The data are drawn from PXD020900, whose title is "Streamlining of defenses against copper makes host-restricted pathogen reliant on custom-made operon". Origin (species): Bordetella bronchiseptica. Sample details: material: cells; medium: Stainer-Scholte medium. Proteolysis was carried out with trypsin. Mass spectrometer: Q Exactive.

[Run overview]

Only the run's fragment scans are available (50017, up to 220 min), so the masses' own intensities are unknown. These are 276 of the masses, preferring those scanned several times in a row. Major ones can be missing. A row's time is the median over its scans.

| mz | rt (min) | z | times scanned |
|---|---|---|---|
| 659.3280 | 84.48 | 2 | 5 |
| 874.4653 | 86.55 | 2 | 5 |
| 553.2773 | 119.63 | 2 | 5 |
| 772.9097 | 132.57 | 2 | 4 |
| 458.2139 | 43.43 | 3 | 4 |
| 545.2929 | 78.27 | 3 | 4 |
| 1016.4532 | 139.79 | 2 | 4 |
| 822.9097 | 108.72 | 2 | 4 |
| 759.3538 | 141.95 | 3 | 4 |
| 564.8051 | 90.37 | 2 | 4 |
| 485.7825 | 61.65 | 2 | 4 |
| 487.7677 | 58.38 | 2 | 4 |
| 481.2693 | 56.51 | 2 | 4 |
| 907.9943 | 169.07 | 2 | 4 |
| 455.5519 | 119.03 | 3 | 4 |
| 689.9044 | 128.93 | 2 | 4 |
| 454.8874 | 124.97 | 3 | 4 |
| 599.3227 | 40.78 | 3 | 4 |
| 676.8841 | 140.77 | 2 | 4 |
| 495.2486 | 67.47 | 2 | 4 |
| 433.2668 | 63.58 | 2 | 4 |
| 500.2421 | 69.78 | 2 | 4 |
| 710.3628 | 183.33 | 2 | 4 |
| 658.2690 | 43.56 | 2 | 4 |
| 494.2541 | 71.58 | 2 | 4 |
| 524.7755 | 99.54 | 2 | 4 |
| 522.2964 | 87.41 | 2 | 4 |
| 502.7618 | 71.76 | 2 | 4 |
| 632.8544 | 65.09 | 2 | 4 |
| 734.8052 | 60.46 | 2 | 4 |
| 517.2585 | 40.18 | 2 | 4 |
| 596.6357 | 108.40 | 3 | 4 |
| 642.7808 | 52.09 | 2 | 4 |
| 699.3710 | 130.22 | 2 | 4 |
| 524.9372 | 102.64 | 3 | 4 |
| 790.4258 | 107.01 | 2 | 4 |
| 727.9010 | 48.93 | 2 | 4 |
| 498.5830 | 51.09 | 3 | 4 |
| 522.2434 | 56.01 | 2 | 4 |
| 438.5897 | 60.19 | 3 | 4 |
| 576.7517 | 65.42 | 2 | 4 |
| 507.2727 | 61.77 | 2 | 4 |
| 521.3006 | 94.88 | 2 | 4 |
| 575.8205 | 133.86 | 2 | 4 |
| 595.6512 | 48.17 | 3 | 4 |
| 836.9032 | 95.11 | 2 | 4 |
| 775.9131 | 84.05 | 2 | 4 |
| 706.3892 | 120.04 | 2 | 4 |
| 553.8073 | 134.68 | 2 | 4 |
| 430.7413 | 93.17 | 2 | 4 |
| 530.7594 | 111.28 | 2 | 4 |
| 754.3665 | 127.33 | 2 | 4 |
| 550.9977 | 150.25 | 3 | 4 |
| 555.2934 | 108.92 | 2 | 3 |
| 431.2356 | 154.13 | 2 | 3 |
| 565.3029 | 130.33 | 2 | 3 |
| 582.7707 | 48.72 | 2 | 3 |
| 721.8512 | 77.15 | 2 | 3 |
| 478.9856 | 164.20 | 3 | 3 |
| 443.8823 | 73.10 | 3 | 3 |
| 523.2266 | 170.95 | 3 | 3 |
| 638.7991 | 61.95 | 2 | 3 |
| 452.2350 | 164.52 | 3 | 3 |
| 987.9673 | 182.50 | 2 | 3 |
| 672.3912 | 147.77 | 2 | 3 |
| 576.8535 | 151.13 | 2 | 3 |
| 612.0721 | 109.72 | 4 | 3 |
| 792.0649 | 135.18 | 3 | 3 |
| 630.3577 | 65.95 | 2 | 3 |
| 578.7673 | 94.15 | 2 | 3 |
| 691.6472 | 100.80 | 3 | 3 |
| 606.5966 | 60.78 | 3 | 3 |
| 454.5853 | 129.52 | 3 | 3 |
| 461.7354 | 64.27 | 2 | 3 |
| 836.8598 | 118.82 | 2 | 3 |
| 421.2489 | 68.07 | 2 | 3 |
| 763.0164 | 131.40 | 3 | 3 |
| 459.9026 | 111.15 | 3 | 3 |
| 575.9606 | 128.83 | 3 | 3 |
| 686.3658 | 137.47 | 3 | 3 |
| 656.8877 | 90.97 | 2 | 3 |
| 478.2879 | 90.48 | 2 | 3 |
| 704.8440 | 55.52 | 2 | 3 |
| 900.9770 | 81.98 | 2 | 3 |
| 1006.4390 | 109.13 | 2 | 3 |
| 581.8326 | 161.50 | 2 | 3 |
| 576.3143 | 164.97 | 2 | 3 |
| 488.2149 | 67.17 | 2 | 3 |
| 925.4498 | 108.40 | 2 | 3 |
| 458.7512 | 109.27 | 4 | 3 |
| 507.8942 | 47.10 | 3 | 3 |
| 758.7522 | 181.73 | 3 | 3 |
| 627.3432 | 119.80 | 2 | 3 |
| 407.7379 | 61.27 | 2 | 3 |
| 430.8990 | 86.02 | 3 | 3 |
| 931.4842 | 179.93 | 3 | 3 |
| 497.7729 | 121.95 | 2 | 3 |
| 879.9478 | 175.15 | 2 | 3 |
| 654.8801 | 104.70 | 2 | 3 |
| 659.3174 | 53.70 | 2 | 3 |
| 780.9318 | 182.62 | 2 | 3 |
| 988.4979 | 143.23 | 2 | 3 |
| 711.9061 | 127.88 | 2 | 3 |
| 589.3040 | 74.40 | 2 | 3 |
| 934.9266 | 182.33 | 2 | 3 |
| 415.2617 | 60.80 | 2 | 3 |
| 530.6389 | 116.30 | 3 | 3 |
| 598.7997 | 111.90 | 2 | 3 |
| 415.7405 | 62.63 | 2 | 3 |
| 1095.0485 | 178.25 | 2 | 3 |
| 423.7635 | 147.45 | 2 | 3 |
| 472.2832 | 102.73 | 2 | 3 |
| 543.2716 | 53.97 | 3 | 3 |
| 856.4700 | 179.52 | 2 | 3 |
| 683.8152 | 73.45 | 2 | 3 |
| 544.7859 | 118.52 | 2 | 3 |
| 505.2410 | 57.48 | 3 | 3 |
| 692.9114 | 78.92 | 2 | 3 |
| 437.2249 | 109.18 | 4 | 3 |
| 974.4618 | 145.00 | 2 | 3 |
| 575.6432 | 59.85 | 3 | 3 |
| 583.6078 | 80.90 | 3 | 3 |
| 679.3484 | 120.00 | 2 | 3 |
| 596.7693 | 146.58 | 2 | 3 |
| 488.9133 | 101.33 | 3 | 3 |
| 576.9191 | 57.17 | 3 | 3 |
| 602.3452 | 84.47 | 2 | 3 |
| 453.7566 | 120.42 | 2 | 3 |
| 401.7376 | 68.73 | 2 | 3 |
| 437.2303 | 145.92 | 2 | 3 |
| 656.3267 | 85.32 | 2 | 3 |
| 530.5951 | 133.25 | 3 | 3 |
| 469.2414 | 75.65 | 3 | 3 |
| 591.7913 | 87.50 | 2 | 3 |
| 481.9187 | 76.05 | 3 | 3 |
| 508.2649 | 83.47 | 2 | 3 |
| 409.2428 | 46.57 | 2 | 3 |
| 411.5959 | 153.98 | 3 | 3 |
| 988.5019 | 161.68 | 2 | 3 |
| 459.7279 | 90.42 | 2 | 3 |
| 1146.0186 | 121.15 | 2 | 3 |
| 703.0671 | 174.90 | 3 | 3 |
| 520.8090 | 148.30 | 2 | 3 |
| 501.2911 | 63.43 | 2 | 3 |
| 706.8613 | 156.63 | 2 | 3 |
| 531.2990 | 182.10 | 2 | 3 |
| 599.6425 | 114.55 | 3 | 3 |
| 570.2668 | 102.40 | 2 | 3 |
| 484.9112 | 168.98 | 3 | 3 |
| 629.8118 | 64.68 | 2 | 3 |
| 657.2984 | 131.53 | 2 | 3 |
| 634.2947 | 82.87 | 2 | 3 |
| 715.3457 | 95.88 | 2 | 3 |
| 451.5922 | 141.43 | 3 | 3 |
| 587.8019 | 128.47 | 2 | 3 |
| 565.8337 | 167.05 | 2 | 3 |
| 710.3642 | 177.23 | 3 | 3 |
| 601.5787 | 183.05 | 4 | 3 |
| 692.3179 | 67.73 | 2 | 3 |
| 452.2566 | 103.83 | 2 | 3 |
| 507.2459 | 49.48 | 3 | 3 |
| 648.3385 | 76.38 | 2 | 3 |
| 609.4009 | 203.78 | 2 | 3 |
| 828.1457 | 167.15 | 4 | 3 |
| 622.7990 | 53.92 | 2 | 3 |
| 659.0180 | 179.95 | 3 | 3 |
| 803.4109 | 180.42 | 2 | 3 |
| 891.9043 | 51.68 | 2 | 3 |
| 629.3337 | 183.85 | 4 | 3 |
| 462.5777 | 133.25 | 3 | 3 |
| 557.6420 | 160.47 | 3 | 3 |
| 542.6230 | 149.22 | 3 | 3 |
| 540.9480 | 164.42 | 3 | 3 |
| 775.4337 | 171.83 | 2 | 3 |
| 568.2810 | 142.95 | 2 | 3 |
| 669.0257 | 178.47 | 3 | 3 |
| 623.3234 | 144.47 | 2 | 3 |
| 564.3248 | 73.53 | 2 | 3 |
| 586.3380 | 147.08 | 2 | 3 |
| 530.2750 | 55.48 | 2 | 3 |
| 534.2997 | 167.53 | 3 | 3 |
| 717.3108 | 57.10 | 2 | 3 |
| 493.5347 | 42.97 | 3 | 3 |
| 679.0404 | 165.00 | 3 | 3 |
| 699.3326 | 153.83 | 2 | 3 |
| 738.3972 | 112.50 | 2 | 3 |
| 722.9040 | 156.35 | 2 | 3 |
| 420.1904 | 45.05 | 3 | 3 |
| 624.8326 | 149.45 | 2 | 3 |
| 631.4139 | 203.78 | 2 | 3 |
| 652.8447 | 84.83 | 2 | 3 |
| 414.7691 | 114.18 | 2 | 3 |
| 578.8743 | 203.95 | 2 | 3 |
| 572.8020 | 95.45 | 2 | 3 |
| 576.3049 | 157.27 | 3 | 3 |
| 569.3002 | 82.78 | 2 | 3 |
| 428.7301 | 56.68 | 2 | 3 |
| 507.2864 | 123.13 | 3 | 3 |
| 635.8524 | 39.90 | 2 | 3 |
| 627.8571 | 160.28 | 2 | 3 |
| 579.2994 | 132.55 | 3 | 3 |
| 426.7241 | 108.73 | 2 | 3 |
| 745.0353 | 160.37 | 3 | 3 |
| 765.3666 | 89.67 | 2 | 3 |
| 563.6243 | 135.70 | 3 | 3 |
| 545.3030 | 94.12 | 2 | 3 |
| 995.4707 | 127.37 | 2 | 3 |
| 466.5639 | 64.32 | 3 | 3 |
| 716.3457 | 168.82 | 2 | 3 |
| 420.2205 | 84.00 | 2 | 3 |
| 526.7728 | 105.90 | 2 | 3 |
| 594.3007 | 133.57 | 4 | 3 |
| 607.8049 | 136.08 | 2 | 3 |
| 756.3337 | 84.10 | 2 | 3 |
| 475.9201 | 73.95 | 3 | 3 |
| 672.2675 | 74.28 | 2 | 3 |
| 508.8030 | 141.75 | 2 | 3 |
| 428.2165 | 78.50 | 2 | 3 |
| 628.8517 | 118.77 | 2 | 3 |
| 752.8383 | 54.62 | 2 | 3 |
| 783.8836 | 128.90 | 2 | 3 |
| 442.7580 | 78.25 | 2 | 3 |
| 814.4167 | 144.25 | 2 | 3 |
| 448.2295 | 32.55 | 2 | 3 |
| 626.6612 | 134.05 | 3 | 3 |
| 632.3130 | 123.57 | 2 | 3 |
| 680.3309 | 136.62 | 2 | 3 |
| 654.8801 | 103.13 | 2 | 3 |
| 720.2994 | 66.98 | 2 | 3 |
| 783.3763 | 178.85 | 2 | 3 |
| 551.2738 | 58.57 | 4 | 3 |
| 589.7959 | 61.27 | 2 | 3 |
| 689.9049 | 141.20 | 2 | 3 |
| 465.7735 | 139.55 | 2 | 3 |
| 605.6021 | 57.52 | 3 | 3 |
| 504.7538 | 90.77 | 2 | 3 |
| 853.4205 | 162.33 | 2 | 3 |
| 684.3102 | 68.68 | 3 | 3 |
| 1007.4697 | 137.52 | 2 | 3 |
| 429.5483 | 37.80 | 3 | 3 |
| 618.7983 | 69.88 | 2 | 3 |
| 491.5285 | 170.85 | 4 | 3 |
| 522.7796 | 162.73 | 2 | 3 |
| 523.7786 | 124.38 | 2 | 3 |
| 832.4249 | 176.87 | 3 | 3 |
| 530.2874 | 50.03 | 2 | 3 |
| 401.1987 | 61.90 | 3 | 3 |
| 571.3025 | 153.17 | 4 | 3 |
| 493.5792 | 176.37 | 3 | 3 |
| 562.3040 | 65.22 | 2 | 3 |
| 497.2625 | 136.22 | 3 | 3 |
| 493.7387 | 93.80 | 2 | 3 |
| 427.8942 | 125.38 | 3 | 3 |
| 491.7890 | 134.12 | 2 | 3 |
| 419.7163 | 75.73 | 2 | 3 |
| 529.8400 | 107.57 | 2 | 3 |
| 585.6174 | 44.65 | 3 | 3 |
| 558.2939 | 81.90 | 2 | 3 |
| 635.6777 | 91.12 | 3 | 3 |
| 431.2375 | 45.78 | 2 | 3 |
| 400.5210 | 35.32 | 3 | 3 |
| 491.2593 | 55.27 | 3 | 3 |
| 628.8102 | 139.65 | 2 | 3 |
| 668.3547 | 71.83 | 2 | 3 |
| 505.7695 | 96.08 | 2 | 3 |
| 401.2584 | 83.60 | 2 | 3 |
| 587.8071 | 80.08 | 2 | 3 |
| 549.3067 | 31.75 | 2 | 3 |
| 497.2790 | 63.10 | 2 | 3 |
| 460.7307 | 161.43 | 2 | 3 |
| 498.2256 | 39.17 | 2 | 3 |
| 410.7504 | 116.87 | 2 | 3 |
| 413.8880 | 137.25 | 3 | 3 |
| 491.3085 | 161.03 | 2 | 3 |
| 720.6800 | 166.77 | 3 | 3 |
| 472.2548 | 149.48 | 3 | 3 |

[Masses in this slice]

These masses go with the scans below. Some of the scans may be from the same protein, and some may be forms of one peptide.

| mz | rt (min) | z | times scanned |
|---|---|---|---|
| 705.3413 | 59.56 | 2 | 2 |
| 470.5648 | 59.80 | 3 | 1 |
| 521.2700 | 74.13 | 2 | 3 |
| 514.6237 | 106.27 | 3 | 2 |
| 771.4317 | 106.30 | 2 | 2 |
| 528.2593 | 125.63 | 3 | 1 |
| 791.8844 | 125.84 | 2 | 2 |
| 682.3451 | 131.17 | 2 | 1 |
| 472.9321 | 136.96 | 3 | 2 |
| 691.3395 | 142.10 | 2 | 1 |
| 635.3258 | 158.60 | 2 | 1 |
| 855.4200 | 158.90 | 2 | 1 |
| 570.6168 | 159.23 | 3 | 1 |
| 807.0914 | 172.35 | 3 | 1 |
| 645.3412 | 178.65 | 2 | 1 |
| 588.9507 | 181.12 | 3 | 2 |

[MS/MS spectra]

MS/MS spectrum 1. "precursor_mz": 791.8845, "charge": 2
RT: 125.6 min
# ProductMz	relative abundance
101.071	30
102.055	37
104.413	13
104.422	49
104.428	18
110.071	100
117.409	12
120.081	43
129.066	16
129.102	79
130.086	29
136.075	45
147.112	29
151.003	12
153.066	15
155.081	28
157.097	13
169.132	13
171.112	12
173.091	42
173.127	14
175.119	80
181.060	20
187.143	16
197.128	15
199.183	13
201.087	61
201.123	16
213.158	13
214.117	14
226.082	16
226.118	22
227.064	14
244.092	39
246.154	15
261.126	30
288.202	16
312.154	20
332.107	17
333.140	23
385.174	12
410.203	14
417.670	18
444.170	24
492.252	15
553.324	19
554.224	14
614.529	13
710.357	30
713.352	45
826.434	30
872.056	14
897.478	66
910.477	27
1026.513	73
Peaks accounted for:
175.12  y1 +R
288.20  y2 +I
553.32  y4 +QH
713.35  y5 +C(cam)
826.43  y6 +L
897.48  y7 +A
1026.51  y8 +E
201.09  b2 +AE
444.17  b4 +DQ
173.09  a2
101.07  imm Q
102.06  imm E
110.07  imm H
Interpretation: AEDQLEALC(cam)QHIR
Conf.: firm
From: Orotidine 5'-phosphate decarboxylase (pyrF, Q7WNS8)

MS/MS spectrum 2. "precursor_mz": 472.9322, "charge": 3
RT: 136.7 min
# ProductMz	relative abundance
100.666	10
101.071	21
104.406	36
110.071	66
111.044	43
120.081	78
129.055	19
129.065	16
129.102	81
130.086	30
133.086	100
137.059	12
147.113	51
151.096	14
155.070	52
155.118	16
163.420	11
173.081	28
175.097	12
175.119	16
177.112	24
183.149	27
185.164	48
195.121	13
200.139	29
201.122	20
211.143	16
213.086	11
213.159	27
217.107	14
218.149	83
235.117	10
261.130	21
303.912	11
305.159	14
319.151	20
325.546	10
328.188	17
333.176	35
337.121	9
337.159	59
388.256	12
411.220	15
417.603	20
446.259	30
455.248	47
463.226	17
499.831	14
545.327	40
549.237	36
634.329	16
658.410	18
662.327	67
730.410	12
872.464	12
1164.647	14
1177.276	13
Peaks accounted for:
147.11  y1 +K
218.15  y2 +A
333.18  y3 +D
446.26  y4 +L
545.33  y5 +V
658.41  y6 +I
337.16  b3 +AQH
549.24  b5 +PD
662.33  b6 +L
872.46  b8 +PI
129.10  y1-H2O
130.09  y1-NH3
200.14  y2-H2O
201.12  y2-NH3
319.15  b3-H2O
634.33  a6
328.19  internal VLD
463.23  internal HPDL
101.07  imm Q
110.07  imm H
Interpretation: AQHPDLPIVLDAK
Conf.: firm
From: Orotidine 5'-phosphate decarboxylase (pyrF, Q7WNS8)

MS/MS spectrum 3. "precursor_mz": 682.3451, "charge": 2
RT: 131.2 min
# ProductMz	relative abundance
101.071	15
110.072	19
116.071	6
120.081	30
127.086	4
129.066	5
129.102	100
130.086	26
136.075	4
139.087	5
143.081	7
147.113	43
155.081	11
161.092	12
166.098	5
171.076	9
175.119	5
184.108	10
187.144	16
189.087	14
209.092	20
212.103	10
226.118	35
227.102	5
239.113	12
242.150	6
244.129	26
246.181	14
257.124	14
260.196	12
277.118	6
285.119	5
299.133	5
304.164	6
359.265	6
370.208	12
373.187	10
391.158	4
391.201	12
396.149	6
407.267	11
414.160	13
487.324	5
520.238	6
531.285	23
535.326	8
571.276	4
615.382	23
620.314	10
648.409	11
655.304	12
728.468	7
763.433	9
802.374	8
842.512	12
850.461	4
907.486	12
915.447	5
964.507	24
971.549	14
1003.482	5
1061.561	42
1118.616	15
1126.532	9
Peaks accounted for:
147.11  y1 +K
260.20  y2 +L
407.27  y3 +F
535.33  y4 +Q
648.41  y5 +L
763.43  y6 +D
850.46  y7 +S
907.49  y8 +G
964.51  y9 +G
1061.56  y10 +P
531.29  y10²⁺
189.09  b2 +TS
129.10  y1-H2O
130.09  y1-NH3
171.08  b2-H2O
285.12  b3-H2O
161.09  a2
212.10  internal PGG
299.13  internal SNP
414.16  internal PGGSD
101.07  imm Q
120.08  imm F
Interpretation: TSNPGGSDLQFLK
Conf.: firm
From: Orotidine 5'-phosphate decarboxylase (pyrF, Q7WNS8)
Looks chimeric with: DKFENIGAQLVK, 2+, precursor 681.37. Ions: b2 244.13, y2 246.18, y3 359.27, y4 487.32, b4 520.24, y6 615.38, y7 728.47, y8 842.51, y9 971.55, b9 1003.48, y10 1118.62

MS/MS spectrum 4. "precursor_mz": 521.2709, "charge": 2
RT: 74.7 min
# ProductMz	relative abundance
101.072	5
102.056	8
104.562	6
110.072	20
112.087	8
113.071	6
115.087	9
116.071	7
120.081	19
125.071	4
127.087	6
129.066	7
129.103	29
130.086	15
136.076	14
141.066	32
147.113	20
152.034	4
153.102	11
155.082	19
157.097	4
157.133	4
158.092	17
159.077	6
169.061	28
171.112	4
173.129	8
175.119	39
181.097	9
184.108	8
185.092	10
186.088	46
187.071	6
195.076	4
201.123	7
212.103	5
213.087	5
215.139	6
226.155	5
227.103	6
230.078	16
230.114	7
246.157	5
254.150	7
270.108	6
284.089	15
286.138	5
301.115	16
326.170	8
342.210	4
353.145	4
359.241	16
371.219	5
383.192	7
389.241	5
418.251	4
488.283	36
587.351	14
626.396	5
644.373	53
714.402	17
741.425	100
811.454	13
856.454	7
Peaks accounted for:
175.12  y1 +R
246.16  y2 +A
359.24  y3 +L
488.28  y4 +E
587.35  y5 +V
644.37  y6 +G
741.43  y7 +P
371.22  y7²⁺
856.45  y8 +D
186.09  b2 +AN
301.12  b3 +D
342.21  y3-NH3
169.06  b2-NH3
284.09  b3-NH3
158.09  a2
127.09  internal PG-CO
129.10  internal GV-CO
155.08  internal PG
157.10  internal GV
185.09  internal DP-CO
213.09  internal DP
230.08  internal ND
254.15  internal PGV
270.11  internal DPG
286.14  internal GVE
383.19  internal PGVE
102.06  imm E
112.09  imm R-NH3
Interpretation: ANDPGVELAR
Conf.: firm
From: Indole-3-glycerol phosphate synthase (trpC, Q7WEK6)

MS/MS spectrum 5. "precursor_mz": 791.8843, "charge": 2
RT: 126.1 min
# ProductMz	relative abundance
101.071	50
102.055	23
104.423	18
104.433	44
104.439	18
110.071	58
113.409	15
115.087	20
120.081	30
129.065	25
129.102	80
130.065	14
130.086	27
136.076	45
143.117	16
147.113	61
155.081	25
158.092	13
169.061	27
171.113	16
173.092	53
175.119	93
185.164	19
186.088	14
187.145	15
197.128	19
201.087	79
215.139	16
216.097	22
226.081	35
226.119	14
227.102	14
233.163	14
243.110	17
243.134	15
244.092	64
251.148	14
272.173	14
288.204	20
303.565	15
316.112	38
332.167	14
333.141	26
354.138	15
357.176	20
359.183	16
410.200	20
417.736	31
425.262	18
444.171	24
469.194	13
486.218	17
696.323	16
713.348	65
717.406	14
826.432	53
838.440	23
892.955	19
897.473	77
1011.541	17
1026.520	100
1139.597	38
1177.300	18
Same precursor as scan 1. Recurring here: that scan's b2, b4, y1, y2, y5, y6, y7 and y8.
Peaks accounted for:
175.12  y1 +R
288.20  y2 +I
425.26  y3 +H
713.35  y5 +C(cam)Q
826.43  y6 +L
897.47  y7 +A
1026.52  y8 +E
1139.60  y9 +L
201.09  b2 +AE
316.11  b3 +D
444.17  b4 +Q
158.09  y1-NH3
696.32  y5-NH3
173.09  a2
357.18  internal DQL
486.22  internal EDQL
101.07  imm Q
102.06  imm E
110.07  imm H
Interpretation: AEDQLEALC(cam)QHIR
Conf.: firm
From: Orotidine 5'-phosphate decarboxylase (pyrF, Q7WNS8)

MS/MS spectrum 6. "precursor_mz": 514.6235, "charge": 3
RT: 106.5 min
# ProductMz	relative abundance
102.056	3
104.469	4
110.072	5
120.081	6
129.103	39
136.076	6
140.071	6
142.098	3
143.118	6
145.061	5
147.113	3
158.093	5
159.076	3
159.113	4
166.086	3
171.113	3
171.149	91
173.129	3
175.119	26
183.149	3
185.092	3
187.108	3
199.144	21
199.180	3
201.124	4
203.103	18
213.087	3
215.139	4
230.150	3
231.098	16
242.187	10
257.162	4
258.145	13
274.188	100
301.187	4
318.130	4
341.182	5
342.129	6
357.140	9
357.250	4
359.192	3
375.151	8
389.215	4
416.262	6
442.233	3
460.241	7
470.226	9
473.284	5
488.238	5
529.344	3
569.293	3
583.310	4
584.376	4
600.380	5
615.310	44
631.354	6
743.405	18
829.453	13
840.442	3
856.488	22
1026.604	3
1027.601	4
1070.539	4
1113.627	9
Peaks accounted for:
175.12  y1 +R
274.19  y2 +V
389.22  y3 +D
615.31  y5 +PE
743.41  y6 +K
856.49  y7 +L
1026.60  y9 +GI
1113.63  y10 +S
199.14  b2 +VV
158.09  y1-NH3
257.16  y2-NH3
171.15  a2
143.12  internal GI-CO
145.06  internal SG
171.11  internal GI
173.13  internal VT-CO
201.12  internal VT
203.10  internal TE-CO
213.09  internal TE-H2O
231.10  internal TE
242.19  internal LK
258.15  internal SGI
318.13  internal TES
342.13  internal PED
375.15  internal TESG
470.23  internal KPED
102.06  imm E
1027.60  y9+i
Interpretation: VVTESGILKPEDVR
Conf.: firm
From: Indole-3-glycerol phosphate synthase (trpC, Q7WEK6)

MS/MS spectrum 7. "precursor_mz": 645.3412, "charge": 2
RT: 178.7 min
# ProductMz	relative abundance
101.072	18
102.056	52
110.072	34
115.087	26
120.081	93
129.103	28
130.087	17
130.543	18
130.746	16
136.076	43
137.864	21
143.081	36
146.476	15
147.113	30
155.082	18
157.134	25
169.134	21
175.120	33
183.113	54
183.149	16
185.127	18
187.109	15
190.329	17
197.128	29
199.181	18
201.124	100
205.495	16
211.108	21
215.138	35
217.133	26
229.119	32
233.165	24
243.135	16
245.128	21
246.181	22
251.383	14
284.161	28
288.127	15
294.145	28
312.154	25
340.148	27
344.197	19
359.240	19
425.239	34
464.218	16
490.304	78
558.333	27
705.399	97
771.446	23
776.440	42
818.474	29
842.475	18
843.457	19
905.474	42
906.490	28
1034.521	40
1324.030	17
Peaks accounted for:
175.12  y1 +R
359.24  y3 +IA
558.33  y5 +AQ
705.40  y6 +F
776.44  y7 +A
905.47  y8 +E
1034.52  y9 +E
143.08  b2 +AA
115.09  a2
101.07  imm Q
102.06  imm E
120.08  imm F
Interpretation: AALEEAFAQIAR
Conf.: good
From: Transcriptional regulator, IclR family, C-terminal domain protein (L490_0105, A0ABR4RJK2)

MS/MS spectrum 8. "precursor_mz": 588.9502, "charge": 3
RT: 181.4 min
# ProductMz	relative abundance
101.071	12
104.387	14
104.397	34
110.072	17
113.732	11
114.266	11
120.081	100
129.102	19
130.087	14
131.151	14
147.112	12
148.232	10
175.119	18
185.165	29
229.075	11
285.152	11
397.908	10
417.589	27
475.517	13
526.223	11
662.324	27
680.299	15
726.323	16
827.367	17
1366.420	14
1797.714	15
Peaks accounted for:
175.12  y1 +R
726.32  y6
680.30  b6
827.37  b7 +F
662.32  y6-CH4SO
101.07  imm Q
110.07  imm H
120.08  imm F
Interpretation: EHDVQAFLVGEAFM(ox)R
Conf.: good
From: Indole-3-glycerol phosphate synthase (trpC, Q7WEK6)

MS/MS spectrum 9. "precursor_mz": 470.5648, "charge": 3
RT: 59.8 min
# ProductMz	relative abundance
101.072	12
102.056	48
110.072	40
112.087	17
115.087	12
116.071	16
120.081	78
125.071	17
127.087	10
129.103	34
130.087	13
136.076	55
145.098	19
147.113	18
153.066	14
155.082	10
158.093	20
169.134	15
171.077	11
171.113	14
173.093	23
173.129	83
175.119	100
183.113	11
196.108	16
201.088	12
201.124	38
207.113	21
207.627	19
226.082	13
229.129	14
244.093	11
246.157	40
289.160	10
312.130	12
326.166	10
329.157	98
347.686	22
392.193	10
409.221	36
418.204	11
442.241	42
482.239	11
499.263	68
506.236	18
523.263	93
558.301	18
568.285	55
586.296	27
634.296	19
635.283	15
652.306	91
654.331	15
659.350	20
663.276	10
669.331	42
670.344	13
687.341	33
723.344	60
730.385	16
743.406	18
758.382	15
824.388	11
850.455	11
Peaks accounted for:
175.12  y1 +R
246.16  y2 +A
409.22  y3 +Y
523.26  y4 +N
652.31  y5 +E
723.34  y6 +A
824.39  y7 +T
329.16  b3 +RGD
442.24  b4 +I
499.26  b5 +G
586.30  b6 +S
687.34  b7 +T
758.38  b8 +A
158.09  y1-NH3
229.13  y2-NH3
392.19  y3-NH3
506.24  y4-NH3
634.30  y5-H2O
635.28  y5-NH3
312.13  b3-NH3
482.24  b5-NH3
568.29  b6-H2O
669.33  b7-H2O
558.30  a6
659.35  a7
730.39  a8
145.10  internal TA-CO
155.08  internal TA-H2O
171.11  internal IG
173.09  internal TA
201.09  internal AE
226.08  internal EN-H2O
244.09  internal EN
102.06  imm E
112.09  imm R-NH3
136.08  imm Y
Interpretation: RGDIGSTAENYAR
Conf.: firm
From: Orotidine 5'-phosphate decarboxylase (pyrF, Q7WNS8)

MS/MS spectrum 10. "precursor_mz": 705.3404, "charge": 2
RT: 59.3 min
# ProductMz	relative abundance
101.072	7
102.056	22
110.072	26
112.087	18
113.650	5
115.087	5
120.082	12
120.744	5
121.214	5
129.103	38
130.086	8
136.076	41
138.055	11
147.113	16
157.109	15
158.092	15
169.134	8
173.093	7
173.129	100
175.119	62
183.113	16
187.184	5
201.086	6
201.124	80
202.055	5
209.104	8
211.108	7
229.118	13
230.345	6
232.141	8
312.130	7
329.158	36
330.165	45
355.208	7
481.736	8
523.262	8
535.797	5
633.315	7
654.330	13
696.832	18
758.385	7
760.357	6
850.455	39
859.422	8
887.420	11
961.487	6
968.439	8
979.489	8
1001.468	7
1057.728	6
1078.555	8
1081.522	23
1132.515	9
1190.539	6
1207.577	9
Same neutral mass as scan 9, in a different charge state. Recurring here: that scan's b3, b8, y1 and y4.
Peaks accounted for:
175.12  y1 +R
523.26  y4 +NYA
968.44  y9
1081.52  y10 +I
329.16  b3 +RGD
758.39  b8
887.42  b9 +E
1001.47  b10 +N
157.11  y1-H2O
158.09  y1-NH3
312.13  b3-NH3
859.42  a9
696.83  prec-NH3²⁺
102.06  imm E
112.09  imm R-NH3
136.08  imm Y
Interpretation: RGDIGSTAENYAR
Conf.: firm
From: Orotidine 5'-phosphate decarboxylase (pyrF, Q7WNS8)

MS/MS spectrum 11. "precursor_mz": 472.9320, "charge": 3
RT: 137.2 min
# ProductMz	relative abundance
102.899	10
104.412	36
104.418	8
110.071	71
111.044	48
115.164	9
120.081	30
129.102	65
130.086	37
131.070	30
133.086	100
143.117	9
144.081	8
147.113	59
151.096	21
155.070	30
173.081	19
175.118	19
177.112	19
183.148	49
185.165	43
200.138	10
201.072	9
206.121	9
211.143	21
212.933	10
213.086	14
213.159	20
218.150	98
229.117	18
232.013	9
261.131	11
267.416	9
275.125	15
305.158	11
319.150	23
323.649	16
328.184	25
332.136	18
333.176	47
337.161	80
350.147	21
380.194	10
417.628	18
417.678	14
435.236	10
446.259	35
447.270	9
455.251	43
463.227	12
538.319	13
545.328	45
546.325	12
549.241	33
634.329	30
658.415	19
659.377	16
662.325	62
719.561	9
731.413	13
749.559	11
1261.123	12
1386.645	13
Same precursor as scan 2. Shared peaks include scan 2's b5, b6, y1, y2, y3, y4, y5 and y6.
Peaks accounted for:
147.11  y1 +K
218.15  y2 +A
333.18  y3 +D
446.26  y4 +L
545.33  y5 +V
658.42  y6 +I
337.16  b3 +AQH
549.24  b5 +PD
275.13  b5²⁺
662.33  b6 +L
380.19  b7²⁺ +P
129.10  y1-H2O
130.09  y1-NH3
200.14  y2-H2O
319.15  b3-H2O
634.33  a6
328.18  internal VLD
350.15  internal HPD
463.23  internal HPDL
538.32  internal PIVLD
110.07  imm H
Interpretation: AQHPDLPIVLDAK
Conf.: firm
From: Orotidine 5'-phosphate decarboxylase (pyrF, Q7WNS8)

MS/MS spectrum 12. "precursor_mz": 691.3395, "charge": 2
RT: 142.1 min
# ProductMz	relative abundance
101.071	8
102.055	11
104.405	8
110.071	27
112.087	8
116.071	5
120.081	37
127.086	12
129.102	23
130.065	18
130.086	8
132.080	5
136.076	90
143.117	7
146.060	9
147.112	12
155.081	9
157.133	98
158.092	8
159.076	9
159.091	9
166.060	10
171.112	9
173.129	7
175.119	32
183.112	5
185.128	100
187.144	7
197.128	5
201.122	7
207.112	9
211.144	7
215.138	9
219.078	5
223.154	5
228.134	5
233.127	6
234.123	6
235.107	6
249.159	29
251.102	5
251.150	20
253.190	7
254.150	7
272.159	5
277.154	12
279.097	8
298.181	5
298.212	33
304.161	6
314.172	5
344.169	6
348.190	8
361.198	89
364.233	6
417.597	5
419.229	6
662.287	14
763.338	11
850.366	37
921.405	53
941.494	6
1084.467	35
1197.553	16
Peaks accounted for:
175.12  y1 +R
361.20  y2 +W
662.29  y5 +GED
763.34  y6 +T
850.37  y7 +S
921.41  y8 +A
1084.47  y9 +Y
1197.55  y10 +L
185.13  b2 +AI
298.21  b3 +L
158.09  y1-NH3
344.17  y2-NH3
157.13  a2
159.08  internal AS
207.11  internal YA-CO
235.11  internal YA
249.16  internal LY-CO
277.15  internal LY
348.19  internal LYA
102.06  imm E
112.09  imm R-NH3
136.08  imm Y
159.09  imm W
Interpretation: AILYASTGEDWR
Conf.: firm
From: Orotidine 5'-phosphate decarboxylase (pyrF, Q7WNS8)

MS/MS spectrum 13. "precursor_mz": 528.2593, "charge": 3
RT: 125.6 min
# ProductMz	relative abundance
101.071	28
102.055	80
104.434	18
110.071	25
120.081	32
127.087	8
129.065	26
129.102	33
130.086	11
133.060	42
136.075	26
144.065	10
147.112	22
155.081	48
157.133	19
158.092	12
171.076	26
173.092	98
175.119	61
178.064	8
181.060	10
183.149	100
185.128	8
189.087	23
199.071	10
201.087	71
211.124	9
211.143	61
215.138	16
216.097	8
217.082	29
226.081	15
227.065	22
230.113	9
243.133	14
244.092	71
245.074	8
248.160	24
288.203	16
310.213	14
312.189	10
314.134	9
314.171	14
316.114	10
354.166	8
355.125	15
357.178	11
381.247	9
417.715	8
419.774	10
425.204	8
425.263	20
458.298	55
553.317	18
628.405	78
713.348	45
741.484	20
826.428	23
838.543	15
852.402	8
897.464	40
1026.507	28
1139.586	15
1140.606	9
Same neutral mass as scan 1, in a different charge state and at about the same time. The peaks in common include scan 1's b2, y1, y2, y4, y5, y6, y7 and y8.
Peaks accounted for:
175.12  y1 +R
288.20  y2 +I
425.26  y3 +H
553.32  y4 +Q
713.35  y5 +C(cam)
357.18  y5²⁺
826.43  y6 +L
897.46  y7 +A
1026.51  y8 +E
1139.59  y9 +L
201.09  b2 +AE
316.11  b3 +D
158.09  y1-NH3
852.40  b8-H2O
173.09  a2
314.17  internal LEA
101.07  imm Q
102.06  imm E
110.07  imm H
Interpretation: AEDQLEALC(cam)QHIR
Conf.: firm
From: Orotidine 5'-phosphate decarboxylase (pyrF, Q7WNS8)

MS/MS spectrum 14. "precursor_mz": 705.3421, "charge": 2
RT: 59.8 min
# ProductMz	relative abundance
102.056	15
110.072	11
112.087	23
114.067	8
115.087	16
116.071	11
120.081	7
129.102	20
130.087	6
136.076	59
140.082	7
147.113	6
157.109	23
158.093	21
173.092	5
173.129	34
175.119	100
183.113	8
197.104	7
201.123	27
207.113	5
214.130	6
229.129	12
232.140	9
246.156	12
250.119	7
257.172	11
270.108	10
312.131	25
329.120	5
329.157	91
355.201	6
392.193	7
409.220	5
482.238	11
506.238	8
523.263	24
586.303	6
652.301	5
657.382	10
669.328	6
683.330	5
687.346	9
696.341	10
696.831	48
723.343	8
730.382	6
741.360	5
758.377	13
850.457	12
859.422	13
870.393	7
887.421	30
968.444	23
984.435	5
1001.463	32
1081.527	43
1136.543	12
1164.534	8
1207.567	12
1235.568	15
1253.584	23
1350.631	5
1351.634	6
The same neutral mass as scan 9, in a different charge state and at about the same time. The peaks in common include scan 9's b7, b8, y1, y2, y3, y4, y5 and y6.
Peaks accounted for:
175.12  y1 +R
246.16  y2 +A
409.22  y3 +Y
523.26  y4 +N
652.30  y5 +E
723.34  y6 +A
968.44  y9 +GST
1081.53  y10 +I
1253.58  y12 +GD
214.13  b2 +RG
329.16  b3 +D
687.35  b7
758.38  b8 +A
887.42  b9 +E
1001.46  b10 +N
1164.53  b11 +Y
1235.57  b12 +A
157.11  y1-H2O
158.09  y1-NH3
229.13  y2-NH3
392.19  y3-NH3
506.24  y4-NH3
197.10  b2-NH3
312.13  b3-NH3
482.24  b5-NH3
669.33  b7-H2O
741.36  b8-NH3
870.39  b9-NH3
984.44  b10-NH3
730.38  a8
859.42  a9
1207.57  a12
696.34  prec-H2O²⁺
696.83  prec-NH3²⁺
173.09  internal TA
102.06  imm E
112.09  imm R-NH3
136.08  imm Y
Interpretation: RGDIGSTAENYAR
Conf.: firm
From: Orotidine 5'-phosphate decarboxylase (pyrF, Q7WNS8)

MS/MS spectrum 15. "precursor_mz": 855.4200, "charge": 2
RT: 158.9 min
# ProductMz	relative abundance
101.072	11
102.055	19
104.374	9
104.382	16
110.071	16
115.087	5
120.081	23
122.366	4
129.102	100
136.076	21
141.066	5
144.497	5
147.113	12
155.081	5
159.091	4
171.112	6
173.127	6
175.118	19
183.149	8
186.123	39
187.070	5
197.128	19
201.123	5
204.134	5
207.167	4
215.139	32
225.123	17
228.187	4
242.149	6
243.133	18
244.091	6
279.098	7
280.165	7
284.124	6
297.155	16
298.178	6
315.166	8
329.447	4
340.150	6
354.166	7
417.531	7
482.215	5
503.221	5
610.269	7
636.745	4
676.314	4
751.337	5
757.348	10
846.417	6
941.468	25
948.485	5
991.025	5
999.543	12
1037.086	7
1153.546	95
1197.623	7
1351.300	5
Peaks accounted for:
175.12  y1 +R
482.22  y3 +FC(cam)
610.27  y4 +Q
757.35  y5 +F
941.47  y7 +AI
1153.55  y9 +PD
243.13  b2 +EL
225.12  b2-H2O
354.17  b3-H2O
102.06  a1
215.14  a2
846.42  prec-H2O²⁺
284.12  internal PDA
297.16  internal EGK-H2O
315.17  internal EGK
101.07  imm Q
120.08  imm F
Interpretation: ELEGKPDAIFQFC(cam)R
Conf.: firm
From: Orotidine 5'-phosphate decarboxylase (pyrF, Q7WNS8)

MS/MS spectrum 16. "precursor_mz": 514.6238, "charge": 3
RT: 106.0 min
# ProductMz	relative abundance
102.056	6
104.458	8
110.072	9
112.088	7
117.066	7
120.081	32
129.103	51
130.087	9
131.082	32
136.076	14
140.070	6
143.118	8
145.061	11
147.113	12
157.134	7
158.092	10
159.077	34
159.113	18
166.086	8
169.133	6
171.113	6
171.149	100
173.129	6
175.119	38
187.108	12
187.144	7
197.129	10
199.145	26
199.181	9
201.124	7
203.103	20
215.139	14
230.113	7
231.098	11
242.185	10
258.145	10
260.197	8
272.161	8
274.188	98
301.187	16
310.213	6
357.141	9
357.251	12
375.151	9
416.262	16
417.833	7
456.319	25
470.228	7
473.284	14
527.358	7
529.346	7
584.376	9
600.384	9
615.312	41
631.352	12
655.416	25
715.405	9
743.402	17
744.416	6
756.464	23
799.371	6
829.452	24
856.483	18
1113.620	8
Same precursor as scan 6. Shared peaks include scan 6's b2, y1, y2, y5, y6, y7 and y10.
Peaks accounted for:
175.12  y1 +R
274.19  y2 +V
615.31  y5 +PED
743.40  y6 +K
856.48  y7 +L
1113.62  y10 +SGI
199.15  b2 +VV
158.09  y1-NH3
171.15  a2
258.15  internal SGI
375.15  internal TESG
470.23  internal KPED
102.06  imm E
112.09  imm R-NH3
Interpretation: VVTESGILKPEDVR
Conf.: firm
From: Indole-3-glycerol phosphate synthase (trpC, Q7WEK6)

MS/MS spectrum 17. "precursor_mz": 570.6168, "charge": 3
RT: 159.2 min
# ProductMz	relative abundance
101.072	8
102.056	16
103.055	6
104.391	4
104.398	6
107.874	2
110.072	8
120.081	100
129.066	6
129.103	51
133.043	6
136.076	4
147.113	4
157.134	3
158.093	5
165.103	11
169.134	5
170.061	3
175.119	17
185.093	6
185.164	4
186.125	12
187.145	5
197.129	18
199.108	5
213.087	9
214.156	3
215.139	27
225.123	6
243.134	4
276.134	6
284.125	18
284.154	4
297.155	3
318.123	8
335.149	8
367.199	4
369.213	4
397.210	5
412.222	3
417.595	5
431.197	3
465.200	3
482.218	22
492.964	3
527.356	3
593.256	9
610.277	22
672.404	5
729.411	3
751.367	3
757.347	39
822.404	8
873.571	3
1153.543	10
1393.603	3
The same neutral mass as scan 15, in a different charge state and at about the same time. Recurring here: that scan's b2, y1, y3, y4, y5 and y9.
Peaks accounted for:
175.12  y1 +R
335.15  y2 +C(cam)
482.22  y3 +F
610.28  y4 +Q
757.35  y5 +F
1153.54  y9
243.13  b2 +EL
158.09  y1-NH3
318.12  y2-NH3
593.26  y4-NH3
225.12  b2-H2O
751.37  b7-H2O
822.40  b8-H2O
102.06  a1
215.14  a2
185.09  internal PD-CO
186.13  internal GK
213.09  internal PD
276.13  internal FQ
284.13  internal PDA
397.21  internal PDAI
412.22  internal EGKP
101.07  imm Q
120.08  imm F
133.04  imm C(cam)
Interpretation: ELEGKPDAIFQFC(cam)R
Conf.: firm
From: Orotidine 5'-phosphate decarboxylase (pyrF, Q7WNS8)

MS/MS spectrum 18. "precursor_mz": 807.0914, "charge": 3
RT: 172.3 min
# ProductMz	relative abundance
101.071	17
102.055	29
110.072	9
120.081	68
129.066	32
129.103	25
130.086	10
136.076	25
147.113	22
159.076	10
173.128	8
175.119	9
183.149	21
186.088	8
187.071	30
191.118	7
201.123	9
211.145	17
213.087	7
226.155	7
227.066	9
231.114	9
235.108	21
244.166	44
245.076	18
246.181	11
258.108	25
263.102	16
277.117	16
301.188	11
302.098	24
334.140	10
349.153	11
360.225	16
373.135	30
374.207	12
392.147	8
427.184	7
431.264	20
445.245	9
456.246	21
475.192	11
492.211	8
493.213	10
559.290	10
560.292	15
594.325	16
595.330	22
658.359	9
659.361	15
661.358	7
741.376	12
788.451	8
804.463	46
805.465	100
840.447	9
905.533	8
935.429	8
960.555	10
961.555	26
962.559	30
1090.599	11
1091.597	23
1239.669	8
Peaks accounted for:
147.11  y1 +K
244.17  y2 +P
456.25  y4 +PD
741.38  y7 +GLD
840.45  y8 +V
129.10  y1-H2O
130.09  y1-NH3
226.16  y2-H2O
101.07  imm Q
102.06  imm E
110.07  imm H
Interpretation: KLEHAWSASQSLLQVGLDPDPK
Conf.: tentative
From: Orotidine 5'-phosphate decarboxylase (pyrF, Q7WNS8), if the peptide is right

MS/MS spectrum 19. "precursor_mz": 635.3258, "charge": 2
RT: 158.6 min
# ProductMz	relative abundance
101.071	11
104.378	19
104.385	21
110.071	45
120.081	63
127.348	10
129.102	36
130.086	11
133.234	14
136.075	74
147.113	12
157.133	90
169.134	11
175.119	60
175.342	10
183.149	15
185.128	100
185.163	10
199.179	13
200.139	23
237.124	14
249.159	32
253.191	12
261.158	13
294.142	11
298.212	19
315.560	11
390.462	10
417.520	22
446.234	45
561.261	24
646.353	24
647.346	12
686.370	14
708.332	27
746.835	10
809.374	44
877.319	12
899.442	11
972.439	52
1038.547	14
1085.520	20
Peaks accounted for:
175.12  y1 +R
446.23  y4 +AAE
561.26  y5 +D
708.33  y6 +F
809.37  y7 +T
972.44  y8 +Y
1085.52  y9 +L
185.13  b2 +AL
298.21  b3 +L
157.13  a2
120.08  imm F
136.08  imm Y
Interpretation: ALLYTFDAAER
Conf.: firm
From: Transcriptional regulator, IclR family, C-terminal domain protein (L490_0105, A0ABR4RJK2)

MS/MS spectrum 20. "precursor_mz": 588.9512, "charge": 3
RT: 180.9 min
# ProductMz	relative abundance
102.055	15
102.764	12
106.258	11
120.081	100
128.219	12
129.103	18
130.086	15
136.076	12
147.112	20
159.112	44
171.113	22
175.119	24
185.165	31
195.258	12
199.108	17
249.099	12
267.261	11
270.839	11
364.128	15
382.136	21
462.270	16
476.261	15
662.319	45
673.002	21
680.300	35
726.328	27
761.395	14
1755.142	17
The same precursor as scan 8. Recurring here: scan 8's b6, y1 and y6.
Peaks accounted for:
175.12  y1 +R
726.33  y6
382.14  b3 +EHD
680.30  b6 +VQA
476.26  y4-CH4SO
761.40  y7-CH4SO
249.10  b2-H2O
364.13  b3-H2O
102.06  a1
120.08  imm F
Interpretation: EHDVQAFLVGEAFM(ox)R
Conf.: fair
From: Indole-3-glycerol phosphate synthase (trpC, Q7WEK6), if the peptide is right

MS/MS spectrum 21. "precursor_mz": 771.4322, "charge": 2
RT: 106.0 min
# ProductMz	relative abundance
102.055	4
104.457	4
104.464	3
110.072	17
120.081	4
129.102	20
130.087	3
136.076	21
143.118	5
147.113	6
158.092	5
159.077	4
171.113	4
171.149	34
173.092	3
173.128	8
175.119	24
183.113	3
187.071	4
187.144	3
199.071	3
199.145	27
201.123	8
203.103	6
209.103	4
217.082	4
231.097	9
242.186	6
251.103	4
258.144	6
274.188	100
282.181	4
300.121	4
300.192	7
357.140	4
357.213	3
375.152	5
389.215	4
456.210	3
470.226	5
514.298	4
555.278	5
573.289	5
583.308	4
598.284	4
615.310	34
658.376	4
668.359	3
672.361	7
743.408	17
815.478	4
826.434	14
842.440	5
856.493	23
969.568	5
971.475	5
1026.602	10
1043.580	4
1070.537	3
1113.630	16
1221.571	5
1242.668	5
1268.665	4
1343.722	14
Same neutral mass as scan 16, in a different charge state and at about the same time. Recurring here: that scan's b2, y1, y2, y5, y6, y7 and y10.
Peaks accounted for:
175.12  y1 +R
274.19  y2 +V
389.22  y3 +D
615.31  y5 +PE
743.41  y6 +K
856.49  y7 +L
969.57  y8 +I
1026.60  y9 +G
1113.63  y10 +S
1242.67  y11 +E
1343.72  y12 +T
672.36  y12²⁺
199.15  b2 +VV
300.19  b3 +T
573.29  b6 +ESG
1268.67  b12
158.09  y1-NH3
598.28  y5-NH3
282.18  b3-H2O
555.28  b6-H2O
668.36  b7-H2O
171.15  a2
143.12  internal GI-CO
171.11  internal GI
173.13  internal VT-CO
183.11  internal VT-H2O
199.07  internal ES-H2O
201.12  internal VT
203.10  internal TE-CO
217.08  internal ES
231.10  internal TE
242.19  internal LK
258.14  internal SGI
375.15  internal TESG
470.23  internal KPED
102.06  imm E
Interpretation: VVTESGILKPEDVR
Conf.: firm
From: Indole-3-glycerol phosphate synthase (trpC, Q7WEK6)

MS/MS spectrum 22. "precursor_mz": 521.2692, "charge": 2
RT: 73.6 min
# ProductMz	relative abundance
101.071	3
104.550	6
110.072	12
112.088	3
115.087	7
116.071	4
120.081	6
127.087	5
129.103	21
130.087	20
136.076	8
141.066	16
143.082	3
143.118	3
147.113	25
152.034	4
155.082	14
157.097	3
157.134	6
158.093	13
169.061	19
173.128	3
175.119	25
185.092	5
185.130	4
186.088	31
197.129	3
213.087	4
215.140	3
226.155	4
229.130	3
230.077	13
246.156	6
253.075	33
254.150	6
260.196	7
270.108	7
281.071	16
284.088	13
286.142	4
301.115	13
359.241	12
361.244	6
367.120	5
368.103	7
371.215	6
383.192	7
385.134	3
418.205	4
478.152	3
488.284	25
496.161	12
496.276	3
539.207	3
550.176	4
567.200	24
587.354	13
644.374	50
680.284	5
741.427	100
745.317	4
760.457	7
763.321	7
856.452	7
Same precursor as scan 4. Recurring here: that scan's y2, y3, y4, y5, y6, y7, y7²⁺ and y8.
Peaks accounted for:
175.12  y1 +R
246.16  y2 +A
359.24  y3 +L
488.28  y4 +E
587.35  y5 +V
644.37  y6 +G
741.43  y7 +P
371.22  y7²⁺
856.45  y8 +D
186.09  b2 +AN
301.12  b3 +D
229.13  y2-NH3
169.06  b2-NH3
284.09  b3-NH3
158.09  a2
127.09  internal PG-CO
129.10  internal GV-CO
155.08  internal PG
157.10  internal GV
157.13  internal LA-CO
185.09  internal DP-CO
185.13  internal LA
213.09  internal DP
230.08  internal ND
254.15  internal PGV
270.11  internal DPG
286.14  internal GVE
383.19  internal PGVE
496.28  internal PGVEL
112.09  imm R-NH3
Interpretation: ANDPGVELAR
Conf.: firm
From: Indole-3-glycerol phosphate synthase (trpC, Q7WEK6)

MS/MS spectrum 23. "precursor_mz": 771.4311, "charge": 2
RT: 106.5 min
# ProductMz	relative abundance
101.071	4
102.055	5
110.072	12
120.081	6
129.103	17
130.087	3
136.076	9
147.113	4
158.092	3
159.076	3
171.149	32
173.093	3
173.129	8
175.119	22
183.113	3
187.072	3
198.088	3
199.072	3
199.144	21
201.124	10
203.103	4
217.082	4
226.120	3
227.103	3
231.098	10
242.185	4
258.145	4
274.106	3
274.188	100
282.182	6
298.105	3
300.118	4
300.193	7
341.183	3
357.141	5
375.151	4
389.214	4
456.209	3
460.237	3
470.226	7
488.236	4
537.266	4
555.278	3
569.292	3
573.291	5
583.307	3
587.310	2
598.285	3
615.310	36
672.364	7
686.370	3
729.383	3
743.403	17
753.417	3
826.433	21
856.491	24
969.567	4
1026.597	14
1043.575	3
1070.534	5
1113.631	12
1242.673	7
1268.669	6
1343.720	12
Same neutral mass as scan 6, in a different charge state and at about the same time. The peaks in common include scan 6's y1, y2, y3, y5, y6, y7, y9 and y10.
Peaks accounted for:
175.12  y1 +R
274.19  y2 +V
389.21  y3 +D
615.31  y5 +PE
743.40  y6 +K
856.49  y7 +L
969.57  y8 +I
1026.60  y9 +G
1113.63  y10 +S
1242.67  y11 +E
1343.72  y12 +T
672.36  y12²⁺
199.14  b2 +VV
300.19  b3 +T
573.29  b6 +ESG
686.37  b7 +I
1268.67  b12
158.09  y1-NH3
598.29  y5-NH3
282.18  b3-H2O
555.28  b6-H2O
171.15  a2
173.13  internal VT-CO
183.11  internal VT-H2O
199.07  internal ES-H2O
201.12  internal VT
203.10  internal TE-CO
217.08  internal ES
227.10  internal PE
231.10  internal TE
242.19  internal LK
258.15  internal SGI
274.11  internal ESG
375.15  internal TESG
470.23  internal KPED
102.06  imm E
Interpretation: VVTESGILKPEDVR
Conf.: firm
From: Indole-3-glycerol phosphate synthase (trpC, Q7WEK6)

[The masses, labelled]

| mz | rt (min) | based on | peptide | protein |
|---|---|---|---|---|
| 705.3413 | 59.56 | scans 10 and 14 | RGDIGSTAENYAR | pyrF |
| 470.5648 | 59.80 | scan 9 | RGDIGSTAENYAR | pyrF |
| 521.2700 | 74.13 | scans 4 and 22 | ANDPGVELAR | trpC |
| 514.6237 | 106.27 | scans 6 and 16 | VVTESGILKPEDVR | trpC |
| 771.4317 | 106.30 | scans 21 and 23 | VVTESGILKPEDVR | trpC |
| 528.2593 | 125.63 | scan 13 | AEDQLEALC(cam)QHIR | pyrF |
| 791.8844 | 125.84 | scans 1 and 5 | AEDQLEALC(cam)QHIR | pyrF |
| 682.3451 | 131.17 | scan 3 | TSNPGGSDLQFLK | pyrF |
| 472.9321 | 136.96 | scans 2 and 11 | AQHPDLPIVLDAK | pyrF |
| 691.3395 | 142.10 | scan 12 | AILYASTGEDWR | pyrF |
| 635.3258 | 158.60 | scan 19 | ALLYTFDAAER | Transcriptional regulator, IclR family, C-terminal domain protein (A0ABR4RJK2) |
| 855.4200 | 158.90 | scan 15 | ELEGKPDAIFQFC(cam)R | pyrF |
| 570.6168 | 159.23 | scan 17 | ELEGKPDAIFQFC(cam)R | pyrF |
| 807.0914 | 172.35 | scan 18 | KLEHAWSASQSLLQVGLDPDPK (uncertain) | pyrF, if the peptide is right |
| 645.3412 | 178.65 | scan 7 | AALEEAFAQIAR | Transcriptional regulator, IclR family, C-terminal domain protein (A0ABR4RJK2) |
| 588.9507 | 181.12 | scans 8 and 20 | EHDVQAFLVGEAFM(ox)R | trpC |

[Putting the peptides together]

- Scans 1, 2, 3, 5, 9, 10, 11, 12, 13, 14, 15 and 17: 6 peptides of Orotidine 5'-phosphate decarboxylase (pyrF, Q7WNS8). These scans cover residues 32-45, 70-108, 147-159 and 243-254 of its 273 residues. Scan 18 may belong here too.
- Scans 4, 6, 8, 16, 21, 22 and 23: 3 peptides of Indole-3-glycerol phosphate synthase (trpC, Q7WEK6). These scans cover residues 218-231 and 235-259 of its 262 residues. Scan 20 may belong here too.
- Scans 7 and 19: 2 peptides of Transcriptional regulator, IclR family, C-terminal domain protein (L490_0105, A0ABR4RJK2). These scans cover residues 162-172 and 192-203 of its 272 residues.